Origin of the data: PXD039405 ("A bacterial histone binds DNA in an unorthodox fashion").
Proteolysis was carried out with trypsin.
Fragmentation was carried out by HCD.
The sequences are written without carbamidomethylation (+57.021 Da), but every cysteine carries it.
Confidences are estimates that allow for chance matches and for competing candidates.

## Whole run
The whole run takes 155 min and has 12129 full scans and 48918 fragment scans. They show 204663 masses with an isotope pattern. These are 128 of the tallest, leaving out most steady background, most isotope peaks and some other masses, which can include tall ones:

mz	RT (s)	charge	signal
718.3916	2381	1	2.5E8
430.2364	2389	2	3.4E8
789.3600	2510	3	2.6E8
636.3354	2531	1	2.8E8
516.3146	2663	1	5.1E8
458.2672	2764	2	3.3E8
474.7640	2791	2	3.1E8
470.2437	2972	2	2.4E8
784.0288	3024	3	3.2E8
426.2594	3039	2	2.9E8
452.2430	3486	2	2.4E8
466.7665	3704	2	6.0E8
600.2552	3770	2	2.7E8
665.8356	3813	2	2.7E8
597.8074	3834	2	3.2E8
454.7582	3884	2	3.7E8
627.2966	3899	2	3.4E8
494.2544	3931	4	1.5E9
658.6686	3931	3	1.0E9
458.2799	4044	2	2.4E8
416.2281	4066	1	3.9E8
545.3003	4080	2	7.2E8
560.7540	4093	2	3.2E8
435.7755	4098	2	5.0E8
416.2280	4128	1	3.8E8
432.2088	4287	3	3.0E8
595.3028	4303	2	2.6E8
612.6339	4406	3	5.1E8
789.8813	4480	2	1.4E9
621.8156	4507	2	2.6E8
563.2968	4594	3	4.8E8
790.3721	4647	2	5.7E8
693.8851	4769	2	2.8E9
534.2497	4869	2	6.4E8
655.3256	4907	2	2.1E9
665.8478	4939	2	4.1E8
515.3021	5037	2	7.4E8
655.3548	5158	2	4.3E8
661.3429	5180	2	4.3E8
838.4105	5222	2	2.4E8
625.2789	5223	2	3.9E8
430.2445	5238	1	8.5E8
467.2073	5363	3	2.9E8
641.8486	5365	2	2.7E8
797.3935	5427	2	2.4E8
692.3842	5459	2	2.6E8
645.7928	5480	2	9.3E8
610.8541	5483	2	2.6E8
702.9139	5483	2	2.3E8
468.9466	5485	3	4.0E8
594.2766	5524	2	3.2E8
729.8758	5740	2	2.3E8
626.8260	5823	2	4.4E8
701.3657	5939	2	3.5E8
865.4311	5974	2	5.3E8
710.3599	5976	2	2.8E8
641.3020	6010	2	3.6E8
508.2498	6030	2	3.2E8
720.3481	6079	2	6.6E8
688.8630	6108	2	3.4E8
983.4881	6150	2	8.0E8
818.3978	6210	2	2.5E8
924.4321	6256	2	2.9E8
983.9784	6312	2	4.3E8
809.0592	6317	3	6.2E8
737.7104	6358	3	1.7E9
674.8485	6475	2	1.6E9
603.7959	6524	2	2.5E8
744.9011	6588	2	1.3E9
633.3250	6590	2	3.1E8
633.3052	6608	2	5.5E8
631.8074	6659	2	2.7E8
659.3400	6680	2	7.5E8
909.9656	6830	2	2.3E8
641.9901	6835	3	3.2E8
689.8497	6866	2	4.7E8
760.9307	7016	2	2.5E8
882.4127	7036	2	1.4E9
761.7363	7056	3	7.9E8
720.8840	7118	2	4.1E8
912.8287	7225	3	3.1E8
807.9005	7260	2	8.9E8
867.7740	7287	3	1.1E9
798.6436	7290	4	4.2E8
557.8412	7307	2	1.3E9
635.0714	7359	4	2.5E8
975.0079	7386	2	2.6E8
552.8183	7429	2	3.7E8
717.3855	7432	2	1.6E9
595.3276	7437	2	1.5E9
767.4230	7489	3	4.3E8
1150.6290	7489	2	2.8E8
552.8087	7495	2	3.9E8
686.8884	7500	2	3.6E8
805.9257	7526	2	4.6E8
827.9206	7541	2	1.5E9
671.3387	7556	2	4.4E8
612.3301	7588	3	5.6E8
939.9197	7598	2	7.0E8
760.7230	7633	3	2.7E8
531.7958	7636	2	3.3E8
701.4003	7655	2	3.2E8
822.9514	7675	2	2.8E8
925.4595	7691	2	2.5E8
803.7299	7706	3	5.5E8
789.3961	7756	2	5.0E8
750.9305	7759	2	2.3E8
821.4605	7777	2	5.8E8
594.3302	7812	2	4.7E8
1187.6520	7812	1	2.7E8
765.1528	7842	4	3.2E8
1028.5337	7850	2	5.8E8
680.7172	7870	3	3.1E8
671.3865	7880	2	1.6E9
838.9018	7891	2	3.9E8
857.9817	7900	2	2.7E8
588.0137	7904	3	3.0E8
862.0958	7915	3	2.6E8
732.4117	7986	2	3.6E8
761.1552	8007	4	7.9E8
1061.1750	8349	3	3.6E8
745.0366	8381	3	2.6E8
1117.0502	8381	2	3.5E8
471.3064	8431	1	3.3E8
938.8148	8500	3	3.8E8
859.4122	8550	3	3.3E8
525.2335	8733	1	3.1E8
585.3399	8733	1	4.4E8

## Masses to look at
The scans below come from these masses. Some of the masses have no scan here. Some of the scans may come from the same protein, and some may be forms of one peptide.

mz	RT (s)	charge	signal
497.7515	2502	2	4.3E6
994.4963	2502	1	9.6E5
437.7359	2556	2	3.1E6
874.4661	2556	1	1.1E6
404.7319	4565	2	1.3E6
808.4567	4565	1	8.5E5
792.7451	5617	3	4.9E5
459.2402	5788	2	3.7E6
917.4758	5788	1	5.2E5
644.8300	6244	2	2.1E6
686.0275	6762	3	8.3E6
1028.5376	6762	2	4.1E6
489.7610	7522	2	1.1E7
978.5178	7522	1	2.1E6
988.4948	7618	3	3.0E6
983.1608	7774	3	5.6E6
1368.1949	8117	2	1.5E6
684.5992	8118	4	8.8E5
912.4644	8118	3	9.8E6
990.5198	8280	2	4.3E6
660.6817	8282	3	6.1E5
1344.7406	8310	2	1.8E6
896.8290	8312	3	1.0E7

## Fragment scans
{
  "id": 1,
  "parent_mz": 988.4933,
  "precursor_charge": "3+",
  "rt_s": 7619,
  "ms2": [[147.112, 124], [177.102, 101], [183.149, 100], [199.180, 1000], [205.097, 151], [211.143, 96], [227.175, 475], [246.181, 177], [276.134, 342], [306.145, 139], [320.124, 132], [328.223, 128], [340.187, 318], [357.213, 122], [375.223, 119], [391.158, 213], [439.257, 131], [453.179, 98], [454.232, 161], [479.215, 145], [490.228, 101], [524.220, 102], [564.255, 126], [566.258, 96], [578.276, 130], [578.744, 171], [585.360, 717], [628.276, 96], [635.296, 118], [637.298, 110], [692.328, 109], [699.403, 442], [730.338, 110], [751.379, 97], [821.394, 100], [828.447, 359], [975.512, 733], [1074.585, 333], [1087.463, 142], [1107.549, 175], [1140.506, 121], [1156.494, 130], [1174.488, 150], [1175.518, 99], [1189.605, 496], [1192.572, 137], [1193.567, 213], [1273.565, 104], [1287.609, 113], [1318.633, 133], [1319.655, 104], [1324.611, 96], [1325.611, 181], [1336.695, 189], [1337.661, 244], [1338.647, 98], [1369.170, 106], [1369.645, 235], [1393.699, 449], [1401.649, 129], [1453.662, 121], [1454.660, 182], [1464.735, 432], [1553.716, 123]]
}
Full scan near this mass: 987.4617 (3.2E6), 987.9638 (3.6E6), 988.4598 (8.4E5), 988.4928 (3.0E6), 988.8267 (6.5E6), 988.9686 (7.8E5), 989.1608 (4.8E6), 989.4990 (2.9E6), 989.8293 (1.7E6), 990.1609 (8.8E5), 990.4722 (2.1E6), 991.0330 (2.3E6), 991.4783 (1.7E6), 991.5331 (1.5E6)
Explained peaks: 199.180: a2, 975.512: y8, 585.360: y5, 1189.605: y10, 227.175: b2, 1393.699: y12, 699.403: y6, 1464.735: y13, 828.447: y7, 276.134: internal AGF, 1074.585: y9, 340.187: internal PLE, 391.158: internal FEN, 246.181: y2, 1107.549: y21++, 454.232: internal ENPL, 205.097: internal GF, 306.145: internal TGF, 1318.633: y25++, 320.124: internal GFD, 439.257: internal PLEV, 328.223: b3, 564.255: internal PSHGNA, 147.112: y1, 357.213: y3-H2O, 375.223: y3, 692.328: b14-NH3++, 1319.655: y11-NH3, 177.102: internal GF-CO, 490.228: internal VFEN, 183.149: internal PL-CO, 453.179: internal TGFM[+15.9949], 211.143: internal PL
Likeliest peptide: IITGFM[+15.9949]APSHGNASVAGFDVFENPLEVK
ID confidence: 0.99
Protein: ATP-binding protein of ABC transporter (gldA, Q6MP43)

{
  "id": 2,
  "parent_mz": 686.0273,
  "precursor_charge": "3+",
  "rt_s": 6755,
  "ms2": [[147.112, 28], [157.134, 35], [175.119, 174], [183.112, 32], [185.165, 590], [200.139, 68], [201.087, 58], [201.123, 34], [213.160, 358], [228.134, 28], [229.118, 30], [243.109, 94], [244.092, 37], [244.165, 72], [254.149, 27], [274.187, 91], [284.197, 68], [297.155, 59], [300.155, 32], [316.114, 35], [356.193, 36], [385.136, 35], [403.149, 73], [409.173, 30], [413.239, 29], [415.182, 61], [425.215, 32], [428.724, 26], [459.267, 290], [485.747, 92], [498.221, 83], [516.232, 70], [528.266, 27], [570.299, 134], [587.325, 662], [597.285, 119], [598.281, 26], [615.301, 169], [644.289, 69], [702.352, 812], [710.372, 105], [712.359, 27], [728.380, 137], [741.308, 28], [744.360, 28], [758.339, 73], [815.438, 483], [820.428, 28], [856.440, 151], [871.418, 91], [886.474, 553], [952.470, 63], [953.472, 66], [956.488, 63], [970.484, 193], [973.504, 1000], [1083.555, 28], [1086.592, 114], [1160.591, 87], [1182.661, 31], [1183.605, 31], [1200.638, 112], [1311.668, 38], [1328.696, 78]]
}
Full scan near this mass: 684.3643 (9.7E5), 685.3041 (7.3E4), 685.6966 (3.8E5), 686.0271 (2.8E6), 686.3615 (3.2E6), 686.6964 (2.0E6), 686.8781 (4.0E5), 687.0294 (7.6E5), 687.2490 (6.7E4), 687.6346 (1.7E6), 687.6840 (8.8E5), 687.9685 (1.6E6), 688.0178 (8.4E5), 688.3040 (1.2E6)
Explained peaks: 973.504: y9, 702.352: y6, 587.325: y5, 185.165: a2, 886.474: y8, 815.438: y7, 213.160: b2, 459.267: y4, 970.484: b9, 175.119: y1, 615.301: b6, 856.440: b8, 728.380: b7, 570.299: y5-NH3, 597.285: b6-H2O, 1086.592: y10, 1200.638: y11, 710.372: b7-H2O, 243.109: internal QN, 274.187: y2, 1328.696: y12, 403.149: internal AEDS, 200.139: internal NL-CO, 284.197: b3, 953.472: b9-H2O M+1, 956.488: y9-NH3, 952.470: b9-H2O, 415.182: internal VAED, 201.087: internal AE, 1311.668: y12-NH3, 244.092: internal DQ, 356.193: internal IQN, 316.114: internal AED, 201.123: internal SI, 300.155: internal VAE, 183.112: internal SI-H2O, 1183.605: y11-NH3, 229.118: internal LD, 413.239: b4, 228.134: internal NL, 528.266: b5
Likeliest peptide: IVAEDSIQNLSALDQGQVR
ID confidence: 0.99
Protein: ATP-binding protein of ABC transporter (gldA, Q6MP43)

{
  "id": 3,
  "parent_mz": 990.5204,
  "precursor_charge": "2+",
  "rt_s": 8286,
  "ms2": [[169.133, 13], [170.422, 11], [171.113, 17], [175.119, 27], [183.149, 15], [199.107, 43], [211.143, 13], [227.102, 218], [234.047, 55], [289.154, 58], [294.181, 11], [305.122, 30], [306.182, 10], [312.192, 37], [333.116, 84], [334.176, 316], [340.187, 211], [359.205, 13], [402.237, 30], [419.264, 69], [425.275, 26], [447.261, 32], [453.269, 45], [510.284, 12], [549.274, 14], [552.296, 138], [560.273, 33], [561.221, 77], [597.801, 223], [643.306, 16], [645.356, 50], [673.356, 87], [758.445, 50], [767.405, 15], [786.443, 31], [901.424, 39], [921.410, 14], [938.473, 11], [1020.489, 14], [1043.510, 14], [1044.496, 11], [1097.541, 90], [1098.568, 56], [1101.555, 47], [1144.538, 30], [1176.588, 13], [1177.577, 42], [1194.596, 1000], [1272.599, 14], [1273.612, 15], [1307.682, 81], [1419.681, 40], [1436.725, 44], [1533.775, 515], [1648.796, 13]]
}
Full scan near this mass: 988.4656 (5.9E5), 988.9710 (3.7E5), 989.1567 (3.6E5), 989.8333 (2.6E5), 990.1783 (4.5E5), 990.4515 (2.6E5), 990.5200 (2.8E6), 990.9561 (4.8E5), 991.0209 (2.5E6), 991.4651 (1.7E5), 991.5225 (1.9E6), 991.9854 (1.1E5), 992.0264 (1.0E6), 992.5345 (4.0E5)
Explained peaks: 1194.596: y10, 1533.775: y13, 334.176: b3, 597.801: y10++, 227.102: internal PE, 340.187: internal LPE, 552.296: y4, 1097.541: y9, 673.356: b6, 1307.682: y11, 419.264: a4, 758.445: a7, 645.356: a6, 453.269: internal LPEI, 1436.725: y12, 199.107: internal PE-CO, 1177.577: y10-NH3, 901.424: y7, 447.261: b4, 786.443: b7, 175.119: y1, 171.113: b2, 643.306: internal PPVYAD, 183.149: internal LP-CO, 549.274: y9++, 1176.588: y10-H2O, 211.143: internal LP, 294.181: internal PPV, 306.182: a3
Likeliest peptide: IGYLPEIPPVYADMFVR
ID confidence: 0.99
Protein: ATP-binding protein of ABC transporter (gldA, Q6MP43)

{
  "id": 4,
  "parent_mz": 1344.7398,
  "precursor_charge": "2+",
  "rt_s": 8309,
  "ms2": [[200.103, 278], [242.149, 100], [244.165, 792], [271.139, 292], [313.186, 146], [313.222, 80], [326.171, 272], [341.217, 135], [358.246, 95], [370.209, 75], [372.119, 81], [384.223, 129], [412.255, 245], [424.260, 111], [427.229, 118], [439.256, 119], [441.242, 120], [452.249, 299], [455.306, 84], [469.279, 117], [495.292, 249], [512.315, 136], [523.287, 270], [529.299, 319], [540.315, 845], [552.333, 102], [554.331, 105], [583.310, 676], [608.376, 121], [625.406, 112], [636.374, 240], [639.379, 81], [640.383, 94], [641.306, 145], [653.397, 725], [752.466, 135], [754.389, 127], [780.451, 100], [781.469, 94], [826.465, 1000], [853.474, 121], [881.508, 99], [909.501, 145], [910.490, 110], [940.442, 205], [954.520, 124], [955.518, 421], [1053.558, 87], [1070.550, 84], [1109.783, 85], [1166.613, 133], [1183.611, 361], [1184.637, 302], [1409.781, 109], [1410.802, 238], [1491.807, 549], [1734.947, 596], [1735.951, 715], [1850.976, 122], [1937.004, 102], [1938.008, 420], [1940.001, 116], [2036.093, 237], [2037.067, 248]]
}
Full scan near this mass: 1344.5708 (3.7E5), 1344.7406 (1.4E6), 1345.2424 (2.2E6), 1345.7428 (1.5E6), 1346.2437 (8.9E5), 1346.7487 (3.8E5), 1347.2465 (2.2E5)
Explained peaks: 826.465: y8, 540.315: b6, 244.165: y2, 653.397: b7, 1735.951: y16 M+1, 583.310: internal PTVGLD, 1734.947: y16, 1491.807: y14-NH3, 955.518: y9, 1183.611: y11, 529.299: y5, 452.249: b5-NH3, 271.139: internal AQA, 200.103: internal AQ, 326.171: internal PEV, 523.287: b6-NH3, 412.255: internal QAIV, 636.374: b7-NH3, 2036.093: y19, 313.186: internal IAQ, 512.315: a6, 752.466: b8, 341.217: b4, 1166.613: y11-NH3, 384.223: internal IAQA, 954.520: b10, 439.256: internal PEVL, 469.279: b5, 625.406: a7, 1409.781: y13, 1937.004: y18, 242.149: internal GIA, 1070.550: y10, 313.222: a4, 370.209: internal GIAQ
Likeliest peptide: VGIAQAIVSDPEVLILDEPTVGLDPK
ID confidence: 0.99
Protein: ATP-binding protein of ABC transporter (gldA, Q6MP43)

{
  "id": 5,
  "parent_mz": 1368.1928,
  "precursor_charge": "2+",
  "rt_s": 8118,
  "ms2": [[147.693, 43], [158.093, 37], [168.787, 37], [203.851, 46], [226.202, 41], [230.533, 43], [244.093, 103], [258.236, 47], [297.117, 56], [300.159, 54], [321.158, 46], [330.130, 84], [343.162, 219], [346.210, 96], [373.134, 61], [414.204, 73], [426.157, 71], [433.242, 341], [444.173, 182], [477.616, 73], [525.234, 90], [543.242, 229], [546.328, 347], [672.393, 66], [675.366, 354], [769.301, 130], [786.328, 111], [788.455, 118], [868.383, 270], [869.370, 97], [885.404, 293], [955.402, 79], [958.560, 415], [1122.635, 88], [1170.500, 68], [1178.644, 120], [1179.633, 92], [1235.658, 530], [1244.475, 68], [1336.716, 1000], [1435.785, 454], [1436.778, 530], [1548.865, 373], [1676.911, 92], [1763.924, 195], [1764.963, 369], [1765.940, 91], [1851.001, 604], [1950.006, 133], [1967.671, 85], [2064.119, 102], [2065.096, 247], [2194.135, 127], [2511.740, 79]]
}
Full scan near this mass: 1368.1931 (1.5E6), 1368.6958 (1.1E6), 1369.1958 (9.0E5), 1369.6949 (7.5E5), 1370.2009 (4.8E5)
Explained peaks: 1336.716: y13, 1851.001: y18, 1436.778: y14 M+1, 1235.658: y12, 1435.785: y14, 958.560: y9, 1548.865: y15, 675.366: y6, 546.328: y5, 433.242: y4, 885.404: b9, 868.383: b9-NH3, 543.242: b6, 343.162: internal VEN, 444.173: b5, 769.301: b8-NH3, 1178.644: y11, 788.455: y7, 786.328: b8, 244.093: b3, 2064.119: y20, 346.210: y3, 1676.911: y16, 525.234: b6-H2O, 330.130: internal EEA, 955.402: b10-NH3, 426.157: b5-H2O, 1170.500: b12-NH3, 373.134: b4
Likeliest peptide: GGEEAVENVSSQLVTGGYGLLELSQAK
ID confidence: 0.99
Protein: ATP-binding protein of ABC transporter (gldA, Q6MP43)

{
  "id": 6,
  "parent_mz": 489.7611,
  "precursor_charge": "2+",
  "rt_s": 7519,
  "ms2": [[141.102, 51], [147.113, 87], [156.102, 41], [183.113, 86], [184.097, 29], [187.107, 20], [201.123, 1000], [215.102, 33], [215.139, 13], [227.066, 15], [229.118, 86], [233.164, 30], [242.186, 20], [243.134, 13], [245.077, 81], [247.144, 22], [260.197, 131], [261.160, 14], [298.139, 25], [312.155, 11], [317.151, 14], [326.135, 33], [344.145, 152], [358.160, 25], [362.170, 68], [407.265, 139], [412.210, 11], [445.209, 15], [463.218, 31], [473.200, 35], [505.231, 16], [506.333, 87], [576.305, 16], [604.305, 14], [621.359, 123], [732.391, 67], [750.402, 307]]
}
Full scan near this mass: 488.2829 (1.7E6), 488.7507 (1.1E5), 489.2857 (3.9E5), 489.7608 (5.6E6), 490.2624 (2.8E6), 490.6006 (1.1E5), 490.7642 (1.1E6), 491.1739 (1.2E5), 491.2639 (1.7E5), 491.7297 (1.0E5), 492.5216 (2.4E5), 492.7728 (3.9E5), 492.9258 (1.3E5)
Explained peaks: 201.123: a2, 750.402: y6, 344.145: internal EDV, 407.265: y3, 260.197: y2, 621.359: y5, 147.113: y1, 506.333: y4, 229.118: b2, 245.077: internal ED, 362.170: internal DVF, 732.391: y6-H2O, 215.102: internal DV, 326.135: internal EDV-H2O, 233.164: internal FL-CO, 358.160: b3, 247.144: internal VF, 187.107: internal DV-CO, 242.186: y2-H2O, 227.066: internal ED-H2O, 261.160: internal FL, 215.139: internal LE-CO, 243.134: internal LE
Likeliest peptide: DLEDVFLK
ID confidence: 0.99
Protein: ATP-binding protein of ABC transporter (gldA, Q6MP43)

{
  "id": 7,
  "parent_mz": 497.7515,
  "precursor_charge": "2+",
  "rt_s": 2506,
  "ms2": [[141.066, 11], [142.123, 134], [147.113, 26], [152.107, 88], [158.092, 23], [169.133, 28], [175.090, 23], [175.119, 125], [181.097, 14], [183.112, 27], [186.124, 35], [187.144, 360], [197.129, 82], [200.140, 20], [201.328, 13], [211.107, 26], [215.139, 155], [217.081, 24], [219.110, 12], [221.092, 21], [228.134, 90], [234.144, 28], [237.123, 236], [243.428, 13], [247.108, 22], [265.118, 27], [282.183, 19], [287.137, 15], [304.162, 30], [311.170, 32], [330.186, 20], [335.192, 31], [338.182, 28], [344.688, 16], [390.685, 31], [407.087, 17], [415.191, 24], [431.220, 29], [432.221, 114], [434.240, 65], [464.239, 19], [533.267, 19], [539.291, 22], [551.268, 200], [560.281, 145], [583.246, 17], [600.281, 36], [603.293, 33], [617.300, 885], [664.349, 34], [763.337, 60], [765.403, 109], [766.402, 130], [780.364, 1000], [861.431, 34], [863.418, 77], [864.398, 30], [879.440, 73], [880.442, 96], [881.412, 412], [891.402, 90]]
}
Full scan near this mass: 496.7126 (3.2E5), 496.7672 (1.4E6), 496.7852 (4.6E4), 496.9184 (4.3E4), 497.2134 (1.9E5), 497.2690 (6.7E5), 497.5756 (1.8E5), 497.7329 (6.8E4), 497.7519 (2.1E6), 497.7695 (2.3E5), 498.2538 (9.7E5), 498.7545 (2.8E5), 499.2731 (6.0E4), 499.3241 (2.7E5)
Explained peaks: 780.364: y6, 617.300: y5, 881.412: y7, 187.144: a2, 237.123: internal TY-CO, 215.139: b2, 560.281: y4, 175.119: y1, 432.221: y3, 197.129: b2-H2O, 763.337: y6-NH3, 390.685: y6++, 304.162: y2, 265.118: internal TY, 415.191: y3-NH3, 158.092: y1-NH3, 247.108: internal TY-H2O, 221.092: internal YG, 287.137: y2-NH3
Likeliest peptide: LTYGQQER
ID confidence: 0.99
Protein: ATP-binding protein of ABC transporter (gldA, Q6MP43)

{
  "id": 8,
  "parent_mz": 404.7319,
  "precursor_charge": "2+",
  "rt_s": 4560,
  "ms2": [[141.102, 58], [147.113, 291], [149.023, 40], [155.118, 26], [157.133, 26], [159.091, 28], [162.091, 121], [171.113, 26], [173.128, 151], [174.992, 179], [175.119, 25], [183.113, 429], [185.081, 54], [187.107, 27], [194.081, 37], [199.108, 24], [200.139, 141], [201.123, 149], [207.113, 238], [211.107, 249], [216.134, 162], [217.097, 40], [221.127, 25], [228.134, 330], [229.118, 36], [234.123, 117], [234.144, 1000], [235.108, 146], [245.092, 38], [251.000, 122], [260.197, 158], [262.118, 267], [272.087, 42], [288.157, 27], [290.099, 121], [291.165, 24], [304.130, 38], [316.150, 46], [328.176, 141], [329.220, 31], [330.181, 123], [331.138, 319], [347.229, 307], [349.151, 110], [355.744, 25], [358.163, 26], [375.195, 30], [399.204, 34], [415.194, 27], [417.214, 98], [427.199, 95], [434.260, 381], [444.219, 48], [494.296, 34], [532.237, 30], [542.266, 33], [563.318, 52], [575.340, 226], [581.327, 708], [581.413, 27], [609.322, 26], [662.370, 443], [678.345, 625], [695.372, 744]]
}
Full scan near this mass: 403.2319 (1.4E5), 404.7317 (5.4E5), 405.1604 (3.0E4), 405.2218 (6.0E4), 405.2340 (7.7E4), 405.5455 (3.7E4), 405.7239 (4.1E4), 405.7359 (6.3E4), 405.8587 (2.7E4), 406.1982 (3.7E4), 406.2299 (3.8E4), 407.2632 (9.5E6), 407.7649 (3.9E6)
Explained peaks: 234.144: y2, 695.372: y6, 581.327: y5, 678.345: y6-NH3, 183.113: internal SI-H2O, 434.260: y4, 228.134: b2, 331.138: internal NFS-H2O, 347.229: y3, 147.113: y1, 262.118: internal NF, 211.107: b2-NH3, 207.113: internal FS-CO, 216.134: y2-H2O, 173.128: internal SI-CO, 201.123: internal SI, 235.108: internal FS, 200.139: a2, 234.123: internal NF-CO, 349.151: internal NFS, 563.318: y5-H2O, 444.219: b4-H2O, 217.097: internal FS-H2O, 329.220: y3-H2O, 288.157: internal SIS, 291.165: y5++
Likeliest peptide: LNFSISK
ID confidence: 0.99
Protein: ATP-binding protein of ABC transporter (gldA, Q6MP43)

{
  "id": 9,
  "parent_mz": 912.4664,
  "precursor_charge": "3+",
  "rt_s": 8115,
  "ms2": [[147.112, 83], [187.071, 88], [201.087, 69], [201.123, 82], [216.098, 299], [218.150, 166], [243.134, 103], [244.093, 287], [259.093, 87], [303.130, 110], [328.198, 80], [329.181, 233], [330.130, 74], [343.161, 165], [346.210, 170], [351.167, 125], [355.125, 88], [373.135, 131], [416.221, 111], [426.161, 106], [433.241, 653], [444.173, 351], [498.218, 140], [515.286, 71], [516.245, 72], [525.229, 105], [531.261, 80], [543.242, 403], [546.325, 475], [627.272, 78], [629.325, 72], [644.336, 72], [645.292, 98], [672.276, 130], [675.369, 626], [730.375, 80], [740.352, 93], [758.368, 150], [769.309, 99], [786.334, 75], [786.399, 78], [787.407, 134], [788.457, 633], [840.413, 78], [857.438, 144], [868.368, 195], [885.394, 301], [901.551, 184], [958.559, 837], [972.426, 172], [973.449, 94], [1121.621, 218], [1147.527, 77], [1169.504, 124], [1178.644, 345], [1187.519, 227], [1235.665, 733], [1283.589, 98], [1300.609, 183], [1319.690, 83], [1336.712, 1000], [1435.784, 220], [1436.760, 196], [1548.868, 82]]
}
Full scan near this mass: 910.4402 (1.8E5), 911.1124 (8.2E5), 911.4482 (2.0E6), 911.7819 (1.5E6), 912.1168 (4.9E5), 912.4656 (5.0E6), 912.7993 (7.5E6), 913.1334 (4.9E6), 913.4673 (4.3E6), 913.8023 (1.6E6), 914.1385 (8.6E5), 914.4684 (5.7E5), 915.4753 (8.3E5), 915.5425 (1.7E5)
The same neutral mass as scan 5, in a different charge state and at about the same time. Recurring here: that scan's y6, y7, y9, y11, y12, y13, y14 and y15.
Explained peaks: 1336.712: y13, 958.559: y9, 1235.665: y12, 433.241: y4, 788.457: y7, 675.369: y6, 546.325: y5, 543.242: b6, 444.173: b5, 1178.644: y11, 885.394: b9, 216.098: a3, 244.093: b3, 329.181: y3-NH3, 1187.519: b12, 1435.784: y14, 1121.621: y10, 868.368: b9-NH3, 1300.609: b13, 972.426: b10, 346.210: y3, 218.150: y2, 343.161: internal VEN, 373.135: b4, 1169.504: b12-H2O, 303.130: internal SSQ, 426.161: b5-H2O, 525.229: b6-H2O, 243.134: internal LE, 769.309: b8-NH3, 1283.589: b13-NH3, 355.125: b4-H2O, 187.071: internal GE, 259.093: internal EE, 1319.690: y13-NH3, 147.112: y1, 201.123: y2-NH3, 1548.868: y15, 328.198: y3-H2O, 786.334: b8, 330.130: internal EEA, 201.087: internal EA
Likeliest peptide: GGEEAVENVSSQLVTGGYGLLELSQAK
ID confidence: 0.99
Protein: ATP-binding protein of ABC transporter (gldA, Q6MP43)

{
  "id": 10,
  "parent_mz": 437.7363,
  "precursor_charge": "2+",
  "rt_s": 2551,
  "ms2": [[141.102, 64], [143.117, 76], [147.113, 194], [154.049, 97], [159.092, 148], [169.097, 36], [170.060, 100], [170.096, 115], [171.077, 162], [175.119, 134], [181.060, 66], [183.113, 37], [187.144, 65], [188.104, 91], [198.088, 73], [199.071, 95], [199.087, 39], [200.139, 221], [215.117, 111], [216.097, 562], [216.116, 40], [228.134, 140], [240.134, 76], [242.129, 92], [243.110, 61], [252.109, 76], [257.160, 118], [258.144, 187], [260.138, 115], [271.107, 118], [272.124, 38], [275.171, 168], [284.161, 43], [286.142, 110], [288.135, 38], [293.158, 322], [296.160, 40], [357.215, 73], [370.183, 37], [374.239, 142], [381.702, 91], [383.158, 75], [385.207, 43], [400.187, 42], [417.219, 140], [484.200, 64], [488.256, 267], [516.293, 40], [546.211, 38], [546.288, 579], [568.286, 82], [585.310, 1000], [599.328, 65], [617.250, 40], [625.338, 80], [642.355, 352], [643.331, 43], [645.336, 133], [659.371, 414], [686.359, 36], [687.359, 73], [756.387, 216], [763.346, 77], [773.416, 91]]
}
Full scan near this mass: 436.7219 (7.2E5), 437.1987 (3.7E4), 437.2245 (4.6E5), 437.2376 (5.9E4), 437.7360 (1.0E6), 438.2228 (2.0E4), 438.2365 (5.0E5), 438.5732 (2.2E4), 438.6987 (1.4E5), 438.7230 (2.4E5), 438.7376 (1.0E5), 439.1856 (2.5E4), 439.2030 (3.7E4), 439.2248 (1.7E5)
Explained peaks: 546.288: y5, 216.097: b2, 659.371: y6, 756.387: y7-NH3, 147.113: y1, 258.144: y2-NH3, 275.171: y2, 374.239: y3, 257.160: y2-H2O, 286.142: internal LGD, 199.071: b2-NH3, 773.416: y7, 188.104: a2, 357.215: y3-NH3, 198.088: b2-H2O, 484.200: b5-NH3, 385.207: internal LGDV, 272.124: internal GDV
Likeliest peptide: TNLGDVQK
ID confidence: 0.99
Protein: ATP-binding protein of ABC transporter (gldA, Q6MP43)

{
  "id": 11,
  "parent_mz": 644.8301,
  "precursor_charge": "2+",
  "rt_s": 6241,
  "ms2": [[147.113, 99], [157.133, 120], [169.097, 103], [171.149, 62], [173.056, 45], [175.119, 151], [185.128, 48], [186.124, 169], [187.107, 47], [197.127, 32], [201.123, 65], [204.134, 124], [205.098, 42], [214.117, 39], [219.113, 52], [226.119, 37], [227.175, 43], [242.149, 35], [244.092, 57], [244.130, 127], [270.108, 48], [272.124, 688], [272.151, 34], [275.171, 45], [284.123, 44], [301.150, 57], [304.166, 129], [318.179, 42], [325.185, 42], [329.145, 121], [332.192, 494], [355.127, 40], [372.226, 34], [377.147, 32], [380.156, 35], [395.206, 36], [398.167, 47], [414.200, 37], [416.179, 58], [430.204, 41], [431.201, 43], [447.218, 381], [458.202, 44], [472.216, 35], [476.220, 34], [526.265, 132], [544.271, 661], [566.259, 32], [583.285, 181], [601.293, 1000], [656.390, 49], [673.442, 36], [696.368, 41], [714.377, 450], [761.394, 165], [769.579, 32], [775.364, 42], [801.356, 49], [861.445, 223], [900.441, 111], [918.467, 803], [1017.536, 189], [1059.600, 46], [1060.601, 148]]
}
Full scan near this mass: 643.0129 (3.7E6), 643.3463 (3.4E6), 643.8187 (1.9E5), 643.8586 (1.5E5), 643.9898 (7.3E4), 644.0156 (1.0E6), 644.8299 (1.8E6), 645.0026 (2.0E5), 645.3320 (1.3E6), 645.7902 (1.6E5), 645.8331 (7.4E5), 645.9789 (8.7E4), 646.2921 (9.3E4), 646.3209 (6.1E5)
Explained peaks: 601.293: y7, 918.467: y10, 272.124: b3, 544.271: y6, 332.192: y4, 714.377: y8, 447.218: y5, 861.445: y9, 1017.536: y11, 186.124: y2-H2O, 304.166: internal VGF, 244.130: a3, 204.134: y2, 147.113: y1, 301.150: y7++, 244.092: internal N[+0.9840]GA, 270.108: internal GPN[+0.9840], 398.167: internal PN[+0.9840]GAG, 187.107: y2-NH3, 275.171: y3, 173.056: b2, 205.098: internal GF, 318.179: internal GFL
Likeliest peptide: GDVVGFLGPN[+0.9840]GAGK
ID confidence: 0.99
Protein: ATP-binding protein of ABC transporter (gldA, Q6MP43)

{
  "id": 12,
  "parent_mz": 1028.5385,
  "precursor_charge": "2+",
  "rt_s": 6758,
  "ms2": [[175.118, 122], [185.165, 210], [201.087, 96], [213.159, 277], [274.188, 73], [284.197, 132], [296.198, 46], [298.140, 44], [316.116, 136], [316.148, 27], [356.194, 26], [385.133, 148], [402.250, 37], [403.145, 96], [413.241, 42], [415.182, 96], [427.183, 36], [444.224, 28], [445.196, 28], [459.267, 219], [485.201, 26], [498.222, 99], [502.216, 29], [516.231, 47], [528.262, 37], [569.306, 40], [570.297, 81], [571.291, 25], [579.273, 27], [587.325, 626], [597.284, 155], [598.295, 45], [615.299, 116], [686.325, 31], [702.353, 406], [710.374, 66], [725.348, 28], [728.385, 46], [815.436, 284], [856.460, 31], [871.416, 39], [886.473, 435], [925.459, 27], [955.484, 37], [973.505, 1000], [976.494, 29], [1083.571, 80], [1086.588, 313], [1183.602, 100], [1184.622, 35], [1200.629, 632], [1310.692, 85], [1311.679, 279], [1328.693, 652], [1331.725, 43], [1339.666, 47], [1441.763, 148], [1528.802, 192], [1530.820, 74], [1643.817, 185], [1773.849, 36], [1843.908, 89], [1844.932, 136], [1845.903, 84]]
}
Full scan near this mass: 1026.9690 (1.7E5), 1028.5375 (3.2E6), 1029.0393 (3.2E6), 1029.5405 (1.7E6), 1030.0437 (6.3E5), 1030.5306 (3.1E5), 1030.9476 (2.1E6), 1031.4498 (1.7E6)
Same neutral mass as scan 2, at another charge and at about the same time. Shared peaks include that scan's y5, y6, y7, y8, y9, y10, y11 and y12.
Explained peaks: 973.505: y9, 1328.693: y12, 1200.629: y11, 587.325: y5, 886.473: y8, 702.353: y6, 1086.588: y10, 815.436: y7, 1311.679: y12-NH3, 213.159: b2, 459.267: y4, 185.165: a2, 1528.802: y14, 1643.817: y15, 597.284: b6-H2O, 1441.763: y13, 316.116: internal AED, 284.197: b3, 175.118: y1, 615.299: b6, 1183.602: y11-NH3, 415.182: internal VAED, 201.087: internal AE, 403.145: internal AEDS, 1843.908: y17, 1310.692: y12-H2O, 570.297: y5-NH3, 1083.571: b10, 274.188: y2, 710.374: b7-H2O, 728.385: b7, 298.140: internal DSI-H2O, 413.241: b4, 528.262: b5, 402.250: y3, 955.484: y9-H2O, 445.196: internal EDSI, 316.148: internal DSI, 356.194: internal IQN
Likeliest peptide: IVAEDSIQNLSALDQGQVR
ID confidence: 0.99
Protein: ATP-binding protein of ABC transporter (gldA, Q6MP43)

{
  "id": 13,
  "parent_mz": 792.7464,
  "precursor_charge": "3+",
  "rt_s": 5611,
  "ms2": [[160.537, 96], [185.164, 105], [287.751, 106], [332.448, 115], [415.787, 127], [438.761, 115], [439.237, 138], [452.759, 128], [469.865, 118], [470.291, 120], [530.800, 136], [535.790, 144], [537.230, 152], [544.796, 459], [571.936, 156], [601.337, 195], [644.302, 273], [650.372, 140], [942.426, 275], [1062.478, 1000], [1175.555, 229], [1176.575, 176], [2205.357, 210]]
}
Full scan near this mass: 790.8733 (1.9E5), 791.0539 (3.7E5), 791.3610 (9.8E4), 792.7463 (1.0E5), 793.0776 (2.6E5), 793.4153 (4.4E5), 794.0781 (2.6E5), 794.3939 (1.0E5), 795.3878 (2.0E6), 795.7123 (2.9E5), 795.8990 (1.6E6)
Explained peaks: 1062.478: y9, 544.796: b10++, 1175.555: y10, 601.337: b11++, 537.230: y4, 535.790: b10-H2O++, 650.372: b6
Likeliest peptide: GQHTIILSTHILPEVEATCEK
ID confidence: 0.90
Protein: ATP-binding protein of ABC transporter (gldA, Q6MP43)

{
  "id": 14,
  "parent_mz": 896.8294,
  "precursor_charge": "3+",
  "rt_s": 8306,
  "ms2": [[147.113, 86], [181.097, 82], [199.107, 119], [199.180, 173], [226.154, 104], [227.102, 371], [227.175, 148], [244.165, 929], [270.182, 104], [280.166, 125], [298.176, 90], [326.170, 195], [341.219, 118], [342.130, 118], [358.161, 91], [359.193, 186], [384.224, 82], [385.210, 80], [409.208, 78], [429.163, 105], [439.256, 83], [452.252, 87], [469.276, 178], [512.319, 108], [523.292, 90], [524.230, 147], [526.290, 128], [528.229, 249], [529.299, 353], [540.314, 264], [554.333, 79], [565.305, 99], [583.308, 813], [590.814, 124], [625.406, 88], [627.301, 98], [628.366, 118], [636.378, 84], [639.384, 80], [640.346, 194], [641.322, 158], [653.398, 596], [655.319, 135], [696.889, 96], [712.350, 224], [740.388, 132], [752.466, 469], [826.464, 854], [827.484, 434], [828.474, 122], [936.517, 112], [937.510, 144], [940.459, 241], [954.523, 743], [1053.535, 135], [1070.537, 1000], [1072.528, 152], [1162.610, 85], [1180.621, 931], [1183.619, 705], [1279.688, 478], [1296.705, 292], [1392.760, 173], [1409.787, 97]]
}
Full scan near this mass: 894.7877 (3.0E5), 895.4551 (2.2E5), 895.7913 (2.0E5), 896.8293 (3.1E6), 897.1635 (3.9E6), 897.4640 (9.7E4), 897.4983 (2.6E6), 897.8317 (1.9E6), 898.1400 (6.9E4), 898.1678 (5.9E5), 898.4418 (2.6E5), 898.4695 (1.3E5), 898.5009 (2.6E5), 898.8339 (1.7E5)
The same neutral mass as scan 4, in a different charge state and at about the same time. The peaks in common include scan 4's b8, b10, y2, y5, y8, y10, y11 and y13.
Explained peaks: 1070.537: y10, 1180.621: b12, 244.165: y2, 826.464: y8, 583.308: y11-H2O++, 954.523: b10, 1183.619: y11, 653.398: b7, 1279.688: b13, 752.466: b8, 227.102: internal PE, 529.299: y5, 1296.705: y12, 540.314: b6, 326.170: internal PEV, 640.346: y12-NH3++, 359.193: y3, 469.276: b5, 199.180: internal LI-CO, 1392.760: b14, 227.175: internal LI, 280.166: internal PTV-H2O, 199.107: internal PT, 342.130: internal DPE, 341.219: b4, 628.366: y6, 936.517: b10-H2O, 512.319: a6, 429.163: internal SDPE, 226.154: y2-H2O, 270.182: b3, 1409.787: y13, 696.889: y13-NH3++, 358.161: internal LDE, 298.176: internal PTV, 523.292: b6-NH3, 625.406: a7, 452.252: b5-NH3, 147.113: y1, 1162.610: b12-H2O, 636.378: b7-NH3, 439.256: internal PEVL, 181.097: internal PT-H2O, 384.224: internal IAQA, 385.210: internal VGLD
Likeliest peptide: VGIAQAIVSDPEVLILDEPTVGLDPK
ID confidence: 0.99
Protein: ATP-binding protein of ABC transporter (gldA, Q6MP43)

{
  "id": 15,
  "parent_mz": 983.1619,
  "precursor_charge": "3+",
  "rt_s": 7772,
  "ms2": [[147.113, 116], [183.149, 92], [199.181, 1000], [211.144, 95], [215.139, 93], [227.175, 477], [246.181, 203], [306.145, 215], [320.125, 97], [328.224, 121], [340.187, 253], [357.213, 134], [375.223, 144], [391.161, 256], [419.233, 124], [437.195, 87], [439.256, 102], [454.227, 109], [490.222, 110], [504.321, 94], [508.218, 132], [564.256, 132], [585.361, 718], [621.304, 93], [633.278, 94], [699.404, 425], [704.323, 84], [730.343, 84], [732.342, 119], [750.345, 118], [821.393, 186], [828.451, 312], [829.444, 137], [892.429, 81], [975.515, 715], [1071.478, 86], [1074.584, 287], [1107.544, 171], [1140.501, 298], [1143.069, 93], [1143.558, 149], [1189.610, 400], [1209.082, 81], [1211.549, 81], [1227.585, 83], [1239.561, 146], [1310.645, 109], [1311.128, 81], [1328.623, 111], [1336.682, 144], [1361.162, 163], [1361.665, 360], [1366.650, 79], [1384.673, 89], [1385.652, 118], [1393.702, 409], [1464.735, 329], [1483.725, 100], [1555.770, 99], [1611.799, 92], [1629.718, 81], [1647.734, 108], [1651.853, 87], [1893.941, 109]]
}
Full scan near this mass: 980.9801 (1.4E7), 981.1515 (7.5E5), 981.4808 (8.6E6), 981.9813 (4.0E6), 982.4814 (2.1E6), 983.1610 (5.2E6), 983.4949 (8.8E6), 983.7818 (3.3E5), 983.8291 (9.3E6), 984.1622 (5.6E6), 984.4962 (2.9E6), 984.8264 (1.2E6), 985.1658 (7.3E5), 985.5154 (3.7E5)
Compared with scan 1, this peptide measures about 15.99 Da lighter. Recurring here: scan 1's y6, y7, y8, y9, y10, y12, y13 and y21++.
Explained peaks: 199.181: a2, 585.361: y5, 975.515: y8, 227.175: b2, 699.404: y6, 1393.702: y12, 1189.610: y10, 1361.665: y26++ M+1, 1464.735: y13, 828.451: y7, 1074.584: y9, 391.161: internal FEN, 340.187: internal PLE, 306.145: internal TGF, 246.181: y2, 1107.544: y21++, 1361.162: y26++, 1336.682: y11, 375.223: y3, 357.213: y3-H2O, 564.256: internal PSHGNA, 328.224: b3, 147.113: y1, 454.227: internal ENPL, 439.256: internal PLEV, 1483.725: b15, 320.125: internal GFD, 211.144: internal PL, 215.139: internal IT, 1143.069: y22++, 183.149: internal PL-CO, 1611.799: b17, 1384.673: b14, 1366.650: b14-H2O
Likeliest peptide: IITGFMAPSHGNASVAGFDVFENPLEVK
ID confidence: 0.99
Protein: ATP-binding protein of ABC transporter (gldA, Q6MP43)

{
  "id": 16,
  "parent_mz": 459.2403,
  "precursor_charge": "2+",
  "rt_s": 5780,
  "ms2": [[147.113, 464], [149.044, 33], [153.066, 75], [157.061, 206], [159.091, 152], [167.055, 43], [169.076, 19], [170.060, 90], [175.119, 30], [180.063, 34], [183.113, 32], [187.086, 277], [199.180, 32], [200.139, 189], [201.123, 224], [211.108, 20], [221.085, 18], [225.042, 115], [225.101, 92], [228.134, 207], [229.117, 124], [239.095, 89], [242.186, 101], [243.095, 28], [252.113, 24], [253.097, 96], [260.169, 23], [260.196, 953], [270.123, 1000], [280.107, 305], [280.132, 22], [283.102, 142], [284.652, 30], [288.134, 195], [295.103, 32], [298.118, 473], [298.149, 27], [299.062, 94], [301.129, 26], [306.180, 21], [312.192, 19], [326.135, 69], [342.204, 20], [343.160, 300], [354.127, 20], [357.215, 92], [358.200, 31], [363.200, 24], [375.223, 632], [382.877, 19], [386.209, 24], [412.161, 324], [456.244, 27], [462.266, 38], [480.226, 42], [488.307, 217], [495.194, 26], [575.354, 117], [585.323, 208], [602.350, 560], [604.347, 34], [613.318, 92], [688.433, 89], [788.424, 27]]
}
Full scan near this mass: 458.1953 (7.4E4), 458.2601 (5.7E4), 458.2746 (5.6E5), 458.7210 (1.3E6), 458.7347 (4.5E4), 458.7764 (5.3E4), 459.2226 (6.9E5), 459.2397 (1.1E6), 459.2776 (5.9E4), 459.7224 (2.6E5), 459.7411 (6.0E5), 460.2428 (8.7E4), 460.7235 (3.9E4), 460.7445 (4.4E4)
Explained peaks: 260.196: y2, 375.223: y3, 602.350: y5, 298.118: b2-H2O, 147.113: y1, 412.161: b3-H2O, 343.160: internal NID, 201.123: internal ID-CO, 488.307: y4, 585.323: y5-NH3, 228.134: internal NI, 288.134: a2, 200.139: internal NI-CO, 159.091: Imm-W, 229.117: internal ID, 242.186: y2-H2O, 357.215: y3-H2O, 358.200: y3-NH3, 788.424: y6, 456.244: internal NIDL, 301.129: internal WN, 386.209: y6-NH3++, 342.204: internal IDL
Likeliest peptide: EWNIDLK
ID confidence: 0.99
Protein: ATP-binding protein of ABC transporter (gldA, Q6MP43)

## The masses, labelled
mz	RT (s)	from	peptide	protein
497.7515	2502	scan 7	LTYGQQER	gldA
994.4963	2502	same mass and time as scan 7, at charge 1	LTYGQQER	gldA
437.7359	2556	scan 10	TNLGDVQK	gldA
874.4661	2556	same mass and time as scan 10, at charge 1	TNLGDVQK	gldA
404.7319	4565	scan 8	LNFSISK	gldA
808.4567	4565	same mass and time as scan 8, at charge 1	LNFSISK	gldA
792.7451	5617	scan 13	GQHTIILSTHILPEVEATCEK	gldA
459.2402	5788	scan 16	EWNIDLK	gldA
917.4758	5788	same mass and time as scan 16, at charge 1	EWNIDLK	gldA
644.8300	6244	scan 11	GDVVGFLGPN[+0.9840]GAGK	gldA
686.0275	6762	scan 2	IVAEDSIQNLSALDQGQVR	gldA
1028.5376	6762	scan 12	IVAEDSIQNLSALDQGQVR	gldA
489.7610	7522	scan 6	DLEDVFLK	gldA
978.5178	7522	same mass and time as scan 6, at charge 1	DLEDVFLK	gldA
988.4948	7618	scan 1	IITGFM[+15.9949]APSHGNASVAGFDVFENPLEVK	gldA
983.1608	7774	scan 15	IITGFMAPSHGNASVAGFDVFENPLEVK	gldA
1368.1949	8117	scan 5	GGEEAVENVSSQLVTGGYGLLELSQAK	gldA
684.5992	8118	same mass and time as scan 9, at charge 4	GGEEAVENVSSQLVTGGYGLLELSQAK	gldA
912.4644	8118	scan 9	GGEEAVENVSSQLVTGGYGLLELSQAK	gldA
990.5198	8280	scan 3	IGYLPEIPPVYADMFVR	gldA
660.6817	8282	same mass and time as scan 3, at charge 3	IGYLPEIPPVYADMFVR	gldA
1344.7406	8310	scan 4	VGIAQAIVSDPEVLILDEPTVGLDPK	gldA
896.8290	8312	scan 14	VGIAQAIVSDPEVLILDEPTVGLDPK	gldA

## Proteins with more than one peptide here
- Scans 1, 2, 3, 4, 5, 6, 7, 8, 9, 10, 11, 12, 13, 14, 15 and 16: 12 peptides of ATP-binding protein of ABC transporter (gldA, Q6MP43). These scans cover residues 20-40, 46-73, 76-92, 120-127, 141-166, 180-200, 209-227, 260-293 and 295-310 of its 314 residues.